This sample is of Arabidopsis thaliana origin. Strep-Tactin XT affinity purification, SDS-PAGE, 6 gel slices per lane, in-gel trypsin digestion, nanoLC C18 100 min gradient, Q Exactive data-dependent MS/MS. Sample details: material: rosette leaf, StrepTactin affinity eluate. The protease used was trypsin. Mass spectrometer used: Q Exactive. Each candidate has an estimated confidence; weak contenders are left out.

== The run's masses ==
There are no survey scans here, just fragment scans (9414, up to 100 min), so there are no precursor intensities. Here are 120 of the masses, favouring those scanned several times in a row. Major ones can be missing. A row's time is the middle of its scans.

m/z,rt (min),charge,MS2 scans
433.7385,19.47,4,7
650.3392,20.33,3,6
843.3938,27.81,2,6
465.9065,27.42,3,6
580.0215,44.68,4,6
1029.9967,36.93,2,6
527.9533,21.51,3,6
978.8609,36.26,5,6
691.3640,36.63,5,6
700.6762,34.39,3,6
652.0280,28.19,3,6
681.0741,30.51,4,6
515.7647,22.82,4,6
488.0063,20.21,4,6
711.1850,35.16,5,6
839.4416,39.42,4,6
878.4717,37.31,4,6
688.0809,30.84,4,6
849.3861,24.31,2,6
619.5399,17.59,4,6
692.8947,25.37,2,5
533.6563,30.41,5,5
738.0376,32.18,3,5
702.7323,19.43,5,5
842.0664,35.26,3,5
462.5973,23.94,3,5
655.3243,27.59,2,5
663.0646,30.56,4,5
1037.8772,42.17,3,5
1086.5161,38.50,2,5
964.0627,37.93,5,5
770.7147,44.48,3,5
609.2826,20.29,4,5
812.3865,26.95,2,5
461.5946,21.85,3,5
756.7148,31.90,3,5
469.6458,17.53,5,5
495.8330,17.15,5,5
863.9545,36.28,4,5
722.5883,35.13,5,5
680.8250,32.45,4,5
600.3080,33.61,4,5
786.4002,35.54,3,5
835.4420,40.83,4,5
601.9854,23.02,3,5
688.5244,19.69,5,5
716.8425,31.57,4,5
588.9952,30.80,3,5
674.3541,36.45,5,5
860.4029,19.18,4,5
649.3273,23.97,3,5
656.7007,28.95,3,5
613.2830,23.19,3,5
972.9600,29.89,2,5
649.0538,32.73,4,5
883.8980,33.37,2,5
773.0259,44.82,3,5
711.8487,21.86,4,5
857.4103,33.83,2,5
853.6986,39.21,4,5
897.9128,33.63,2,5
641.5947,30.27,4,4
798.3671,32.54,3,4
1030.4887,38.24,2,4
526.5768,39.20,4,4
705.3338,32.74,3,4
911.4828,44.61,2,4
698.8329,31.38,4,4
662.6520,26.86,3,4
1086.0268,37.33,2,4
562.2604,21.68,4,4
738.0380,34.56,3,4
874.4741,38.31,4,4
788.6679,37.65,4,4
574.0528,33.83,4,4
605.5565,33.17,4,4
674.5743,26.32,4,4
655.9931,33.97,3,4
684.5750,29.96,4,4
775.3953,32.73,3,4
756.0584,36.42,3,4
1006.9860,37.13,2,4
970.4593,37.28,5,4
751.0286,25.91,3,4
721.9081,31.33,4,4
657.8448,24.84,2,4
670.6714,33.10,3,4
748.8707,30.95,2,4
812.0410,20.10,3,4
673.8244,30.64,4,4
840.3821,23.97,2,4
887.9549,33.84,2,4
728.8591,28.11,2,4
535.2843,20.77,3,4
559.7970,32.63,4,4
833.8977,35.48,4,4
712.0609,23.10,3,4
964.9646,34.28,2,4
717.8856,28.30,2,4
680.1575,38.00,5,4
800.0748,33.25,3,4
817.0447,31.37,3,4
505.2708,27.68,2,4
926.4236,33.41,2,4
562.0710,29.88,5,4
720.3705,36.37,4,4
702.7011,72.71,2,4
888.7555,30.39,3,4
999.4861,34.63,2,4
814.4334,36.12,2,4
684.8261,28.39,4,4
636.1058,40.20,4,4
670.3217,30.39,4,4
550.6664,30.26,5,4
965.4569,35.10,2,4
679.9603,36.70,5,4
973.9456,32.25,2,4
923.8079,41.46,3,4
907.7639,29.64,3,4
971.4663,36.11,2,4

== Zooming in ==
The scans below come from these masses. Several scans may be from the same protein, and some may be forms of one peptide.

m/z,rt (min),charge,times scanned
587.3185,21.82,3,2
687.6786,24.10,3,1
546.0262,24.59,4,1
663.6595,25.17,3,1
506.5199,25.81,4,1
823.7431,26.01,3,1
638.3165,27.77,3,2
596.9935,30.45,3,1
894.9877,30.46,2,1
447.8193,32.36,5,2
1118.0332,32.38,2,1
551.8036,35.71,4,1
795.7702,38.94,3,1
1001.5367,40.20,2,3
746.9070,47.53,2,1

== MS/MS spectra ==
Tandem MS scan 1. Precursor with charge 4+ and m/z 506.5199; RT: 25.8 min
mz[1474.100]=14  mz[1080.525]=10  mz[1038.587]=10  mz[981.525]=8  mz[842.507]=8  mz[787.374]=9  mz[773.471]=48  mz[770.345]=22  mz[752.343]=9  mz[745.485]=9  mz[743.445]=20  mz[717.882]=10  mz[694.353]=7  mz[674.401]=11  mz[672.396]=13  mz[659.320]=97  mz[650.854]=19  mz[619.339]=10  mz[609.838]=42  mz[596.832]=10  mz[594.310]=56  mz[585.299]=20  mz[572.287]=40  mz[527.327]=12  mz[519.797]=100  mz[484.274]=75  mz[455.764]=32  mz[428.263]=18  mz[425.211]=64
Annotated peaks:
425.211  y3 +SYR
572.287  y4 +F
659.320  y5 +S
787.374  y6 +Q
428.263  b4
527.327  b5 +V
674.401  b6 +F
773.471  b7 +V
455.764  b8++ +H
484.274  b9++ +G
1038.587  b10 +A
519.797  b10++
770.345  y6-NH3
609.838  b12-H2O++
717.882  b14-NH3++
Candidate peptides:
  RGTIVFVHGAPTQSFSYR: 0.99

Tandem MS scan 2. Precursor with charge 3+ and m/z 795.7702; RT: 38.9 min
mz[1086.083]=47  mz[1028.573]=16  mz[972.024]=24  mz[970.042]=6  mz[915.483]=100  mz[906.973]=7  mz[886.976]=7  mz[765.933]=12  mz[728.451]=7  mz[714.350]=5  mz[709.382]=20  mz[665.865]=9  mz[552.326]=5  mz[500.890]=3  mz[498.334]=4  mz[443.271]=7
Annotated peaks:
728.451  y6
665.865  y12++
709.382  y13++ +S
765.933  y14++ +I
886.976  y16++ +NQ
915.483  y17++ +G
972.024  y18++ +I
1028.573  y19++ +L
1086.083  y20++ +D
906.973  y17-NH3++
Candidate peptides:
  TLDLIGNQISGGIPYDIGRLNR: 0.90

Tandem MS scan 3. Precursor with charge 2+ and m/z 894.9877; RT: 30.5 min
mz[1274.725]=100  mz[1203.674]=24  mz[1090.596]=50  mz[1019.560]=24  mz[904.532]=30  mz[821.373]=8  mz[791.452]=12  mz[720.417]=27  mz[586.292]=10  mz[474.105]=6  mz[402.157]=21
Annotated peaks:
720.417  y6
791.452  y7 +A
904.532  y8 +L
1019.560  y9 +D
1090.596  y10 +A
1203.674  y11 +L
1274.725  y12 +A
402.157  b4
586.292  b6 +IA
Candidate peptides:
  SAQDIALADLAPTHPIR: 0.99

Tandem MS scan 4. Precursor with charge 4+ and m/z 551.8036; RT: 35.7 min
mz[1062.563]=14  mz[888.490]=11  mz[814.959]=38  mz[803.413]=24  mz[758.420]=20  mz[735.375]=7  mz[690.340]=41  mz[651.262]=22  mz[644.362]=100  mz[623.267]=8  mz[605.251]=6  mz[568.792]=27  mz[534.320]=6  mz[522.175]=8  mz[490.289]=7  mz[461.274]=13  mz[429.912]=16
Annotated peaks:
490.289  y4
1062.563  y9
644.362  y11++ +PK
429.912  y11+++
758.420  y13++ +LD
814.959  y14++ +L
888.490  y15++ +F
Candidate peptides:
  ISNNFLLDPKDLESKLTEK: 0.90

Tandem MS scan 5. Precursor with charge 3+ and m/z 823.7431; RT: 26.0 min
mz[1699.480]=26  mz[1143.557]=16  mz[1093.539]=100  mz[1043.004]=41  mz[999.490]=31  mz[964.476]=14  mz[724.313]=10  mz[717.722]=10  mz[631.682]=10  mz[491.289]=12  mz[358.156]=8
Annotated peaks:
491.289  y5
999.490  y19++
1043.004  y20++ +S
1093.539  y21++ +T
Candidate peptides:
  SPVTSAEVSQDGRYITTADGSTVK: 0.60

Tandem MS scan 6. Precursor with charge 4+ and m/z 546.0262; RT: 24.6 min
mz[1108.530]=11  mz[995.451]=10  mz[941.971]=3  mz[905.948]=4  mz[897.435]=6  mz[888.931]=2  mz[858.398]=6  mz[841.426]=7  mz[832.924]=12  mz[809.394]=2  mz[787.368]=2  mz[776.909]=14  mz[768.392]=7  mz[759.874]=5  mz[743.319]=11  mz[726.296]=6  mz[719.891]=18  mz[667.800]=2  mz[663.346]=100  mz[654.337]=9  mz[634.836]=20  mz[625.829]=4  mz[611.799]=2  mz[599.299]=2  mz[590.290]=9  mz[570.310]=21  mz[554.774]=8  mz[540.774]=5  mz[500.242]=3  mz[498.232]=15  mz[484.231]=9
Annotated peaks:
570.310  y10++
634.836  y11++ +E
663.346  y12++ +G
719.891  y13++ +L
776.909  y14++ +N
841.426  y15++ +E
905.948  y16++ +E
500.242  b5
743.319  b7 +EN
625.829  y11-H2O++
654.337  y12-H2O++
768.392  y14-NH3++
832.924  y15-NH3++
897.435  y16-NH3++
726.296  b7-NH3
Candidate peptides:
  IADAEENLGESEVREAHLAK: 0.90

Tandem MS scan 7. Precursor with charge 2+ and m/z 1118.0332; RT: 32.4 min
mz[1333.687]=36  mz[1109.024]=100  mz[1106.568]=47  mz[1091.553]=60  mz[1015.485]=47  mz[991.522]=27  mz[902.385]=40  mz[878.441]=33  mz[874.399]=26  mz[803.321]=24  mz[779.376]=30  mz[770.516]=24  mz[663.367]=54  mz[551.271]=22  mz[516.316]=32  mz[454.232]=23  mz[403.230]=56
Annotated peaks:
403.230  y4
516.316  y5 +I
1091.553  y10
1333.687  y12 +LE
803.321  b7
902.385  b8 +V
1015.485  b9 +L
874.399  a8
1109.024  prec-H2O++
Candidate peptides:
  LGEHNIDVLEGNEQFINAAK plus an aluminium ion in place of three protons (+23.958 Da), site not determined: 0.40

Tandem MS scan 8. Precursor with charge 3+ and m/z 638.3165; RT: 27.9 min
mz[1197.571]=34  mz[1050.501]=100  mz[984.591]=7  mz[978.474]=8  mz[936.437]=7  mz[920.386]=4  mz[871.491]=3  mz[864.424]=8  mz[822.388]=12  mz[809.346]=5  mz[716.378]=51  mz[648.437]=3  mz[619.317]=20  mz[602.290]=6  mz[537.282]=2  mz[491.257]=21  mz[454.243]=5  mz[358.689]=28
Annotated peaks:
491.257  y5
619.317  y6 +Q
716.378  y7 +P
358.689  y7++
978.474  y9 +DF
864.424  y15++
822.388  b7
1050.501  b9 +ID
1197.571  b10 +F
602.290  y6-NH3
Candidate peptides:
  ANYRPYGIDFPQGTTGR: 0.90

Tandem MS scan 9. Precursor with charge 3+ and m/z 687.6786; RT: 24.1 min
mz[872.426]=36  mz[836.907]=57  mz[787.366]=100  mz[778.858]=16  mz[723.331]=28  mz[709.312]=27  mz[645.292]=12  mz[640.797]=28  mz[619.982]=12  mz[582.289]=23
Annotated peaks:
640.797  y10++
787.366  y13++ +GVH
836.907  y14++ +V
872.426  y15++ +A
778.858  y13-NH3++
Candidate peptides:
  FGLAVGVHN[+0.9840]EEGRDEFRK: 0.50

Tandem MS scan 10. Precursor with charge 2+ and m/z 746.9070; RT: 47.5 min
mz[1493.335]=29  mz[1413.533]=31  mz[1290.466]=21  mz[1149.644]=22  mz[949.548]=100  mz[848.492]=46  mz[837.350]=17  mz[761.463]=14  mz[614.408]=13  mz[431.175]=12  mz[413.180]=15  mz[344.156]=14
Annotated peaks:
614.408  y5
761.463  y6 +F
848.492  y7 +S
949.548  y8 +T
1149.644  y10 +SL
431.175  b4
Candidate peptides:
  DVESLTSFLNLVR: 0.99

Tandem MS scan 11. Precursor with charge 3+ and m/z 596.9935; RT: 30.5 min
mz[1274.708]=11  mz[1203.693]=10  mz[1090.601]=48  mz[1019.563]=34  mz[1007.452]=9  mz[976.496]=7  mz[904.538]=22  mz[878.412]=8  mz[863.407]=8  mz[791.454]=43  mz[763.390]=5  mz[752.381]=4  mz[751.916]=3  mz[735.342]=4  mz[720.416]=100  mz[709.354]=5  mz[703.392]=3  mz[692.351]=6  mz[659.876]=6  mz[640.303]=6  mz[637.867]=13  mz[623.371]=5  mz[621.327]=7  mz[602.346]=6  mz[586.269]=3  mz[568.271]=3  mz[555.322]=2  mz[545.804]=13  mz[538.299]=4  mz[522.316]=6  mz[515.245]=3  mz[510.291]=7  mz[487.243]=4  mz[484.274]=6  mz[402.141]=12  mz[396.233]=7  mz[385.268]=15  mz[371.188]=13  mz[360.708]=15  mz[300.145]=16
The same neutral mass as scan 3, in a different charge state and at about the same time. Shared peaks include that scan's y6, y7, y8, y9, y10, y11 and y12.
Annotated peaks:
522.316  y4
623.371  y5 +T
720.416  y6 +P
360.708  y6++
791.454  y7 +A
396.233  y7++
904.538  y8 +L
1019.563  y9 +D
510.291  y9++
1090.601  y10 +A
545.804  y10++
1203.693  y11 +L
602.346  y11++
1274.708  y12 +A
637.867  y12++
751.916  y14++ +DI
515.245  b5
703.392  y6-NH3
568.271  b6-H2O
752.381  b8-H2O
Candidate peptides:
  SAQDIALADLAPTHPIR: 0.99

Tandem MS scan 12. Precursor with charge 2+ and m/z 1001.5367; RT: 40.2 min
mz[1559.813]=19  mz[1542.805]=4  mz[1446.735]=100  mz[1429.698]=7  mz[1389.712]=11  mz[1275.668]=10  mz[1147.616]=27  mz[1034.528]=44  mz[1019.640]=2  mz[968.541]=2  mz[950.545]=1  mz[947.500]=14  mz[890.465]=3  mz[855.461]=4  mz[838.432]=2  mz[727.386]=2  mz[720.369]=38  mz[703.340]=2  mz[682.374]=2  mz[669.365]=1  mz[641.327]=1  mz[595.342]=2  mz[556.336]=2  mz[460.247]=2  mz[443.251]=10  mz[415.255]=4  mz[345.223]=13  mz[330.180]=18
Annotated peaks:
345.223  y3 +IGR
460.247  y4 +D
720.369  y6 +PY
890.465  y8 +GI
947.500  y9 +G
1034.528  y10 +S
1147.616  y11 +I
1275.668  y12 +Q
1389.712  y13 +N
1446.735  y14 +G
1559.813  y15 +I
443.251  b4
556.336  b5 +I
727.386  b7 +GN
855.461  b8 +Q
968.541  b9 +I
1542.805  b15
703.340  y6-NH3
1429.698  y14-NH3
595.342  b6-H2O
838.432  b8-NH3
950.545  b9-H2O
415.255  a4
Candidate peptides:
  TLDLIGNQISGGIPYDIGR: 0.99

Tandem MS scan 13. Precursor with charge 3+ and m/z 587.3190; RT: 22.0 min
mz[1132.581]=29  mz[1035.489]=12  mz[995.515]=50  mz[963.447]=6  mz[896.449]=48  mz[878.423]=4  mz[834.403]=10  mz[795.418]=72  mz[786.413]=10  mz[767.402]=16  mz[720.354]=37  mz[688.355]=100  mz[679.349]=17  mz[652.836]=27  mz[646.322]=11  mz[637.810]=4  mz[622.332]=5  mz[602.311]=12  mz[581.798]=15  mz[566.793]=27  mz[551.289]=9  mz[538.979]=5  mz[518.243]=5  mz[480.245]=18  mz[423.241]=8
Annotated peaks:
767.402  y6
896.449  y7 +E
995.515  y8 +V
1132.581  y9 +H
566.793  y9++
602.311  y10++ +A
652.836  y11++ +T
688.355  y12++ +A
795.418  y14++ +TI
679.349  y12-H2O++
786.413  y14-H2O++
Candidate peptides:
  GITIATAHVEYETAKR: 0.99

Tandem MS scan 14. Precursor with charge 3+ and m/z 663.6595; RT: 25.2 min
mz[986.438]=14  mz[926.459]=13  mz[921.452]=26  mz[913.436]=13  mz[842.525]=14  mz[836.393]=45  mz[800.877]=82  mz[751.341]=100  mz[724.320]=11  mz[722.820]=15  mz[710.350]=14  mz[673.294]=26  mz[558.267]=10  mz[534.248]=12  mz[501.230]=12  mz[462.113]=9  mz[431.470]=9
Annotated peaks:
673.294  y10++
722.820  y11++ +V
751.341  y12++ +G
800.877  y13++ +V
836.393  y14++ +A
921.452  y16++ +GL
Candidate peptides:
  FGLAVGVH[+57.0215]NEEGRDEFR: 0.15
  FGLAVGVHNEE[+57.0215]GRDEFR: 0.10
  FGLAVGVHNE[+57.0215]EGRDEFR: 0.10

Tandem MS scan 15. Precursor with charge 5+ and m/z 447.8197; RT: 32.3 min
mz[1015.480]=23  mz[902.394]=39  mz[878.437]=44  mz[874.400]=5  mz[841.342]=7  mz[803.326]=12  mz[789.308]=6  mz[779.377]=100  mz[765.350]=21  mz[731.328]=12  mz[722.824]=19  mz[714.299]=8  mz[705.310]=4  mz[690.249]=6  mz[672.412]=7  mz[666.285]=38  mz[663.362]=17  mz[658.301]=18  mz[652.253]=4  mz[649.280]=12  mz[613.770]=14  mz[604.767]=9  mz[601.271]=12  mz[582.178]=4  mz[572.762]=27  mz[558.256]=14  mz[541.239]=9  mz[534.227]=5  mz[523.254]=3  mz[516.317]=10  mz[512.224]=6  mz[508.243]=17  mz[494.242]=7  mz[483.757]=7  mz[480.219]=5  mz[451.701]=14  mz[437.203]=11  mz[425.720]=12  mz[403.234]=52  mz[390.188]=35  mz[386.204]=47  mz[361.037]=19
Annotated peaks:
403.234  y4
516.317  y5 +I
803.326  b7
902.394  b8 +V
451.701  b8++
1015.480  b9 +L
508.243  b9++
572.762  b10++ +E
601.271  b11++ +G
658.301  b12++ +N
722.824  b13++ +E
386.204  y4-NH3
649.280  b12-H2O++
714.299  b13-NH3++
874.400  a8
480.219  int(HNID)
Candidate peptides:
  LGEHNIDVLEGNEQFINAAK plus an aluminium ion in place of three protons (+23.958 Da), site not determined: 0.40

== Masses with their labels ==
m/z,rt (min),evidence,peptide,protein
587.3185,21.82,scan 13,GITIATAHVEYETAKR,TUFA
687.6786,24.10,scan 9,FGLAVGVHN[+0.9840]EEGRDEFRK (only a guess),"NIT1, if the peptide is right"
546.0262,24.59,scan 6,IADAEENLGESEVREAHLAK,RPN7
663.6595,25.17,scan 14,FGLAVGVH[+57.0215]NEEGRDEFR (only a guess),"NIT1 (or a close relative), if the peptide is right"
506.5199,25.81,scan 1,RGTIVFVHGAPTQSFSYR,hypothetical protein (A0A178W824)
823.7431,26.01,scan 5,SPVTSAEVSQDGRYITTADGSTVK (uncertain),"Serine-threonine kinase receptor-associated protein (Q9SSS7), if the peptide is right"
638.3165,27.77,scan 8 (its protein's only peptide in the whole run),ANYRPYGIDFPQGTTGR,At1g33811 (rests on one peptide)
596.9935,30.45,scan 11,SAQDIALADLAPTHPIR,GRF7 (or a close relative)
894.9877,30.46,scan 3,SAQDIALADLAPTHPIR,GRF7 (or a close relative)
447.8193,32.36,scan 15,LGEHNIDVLEGNEQFINAAK with an aluminium ion in place of three protons (+23.958 Da) (unlocalised) (only a guess),"Trypsin (P00761) of Sus scrofa, a contaminant, if the peptide is right"
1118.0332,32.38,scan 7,LGEHNIDVLEGNEQFINAAK with an aluminium ion in place of three protons (+23.958 Da); the site is not settled (only a guess),"Trypsin (P00761) of Sus scrofa, a contaminant, if the peptide is right"
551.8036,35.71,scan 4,ISNNFLLDPKDLESKLTEK,PAT
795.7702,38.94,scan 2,TLDLIGNQISGGIPYDIGRLNR,Leucine-rich repeat (LRR) family protein (Q9LT39)
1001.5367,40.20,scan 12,TLDLIGNQISGGIPYDIGR,Leucine-rich repeat (LRR) family protein (Q9LT39)
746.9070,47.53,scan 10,DVESLTSFLNLVR,APR1

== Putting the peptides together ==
- Scans 2 and 12: 2 peptides of Leucine-rich repeat (LRR) family protein (At3g20820, Q9LT39). These scans cover residues 131-152 of its 365 residues.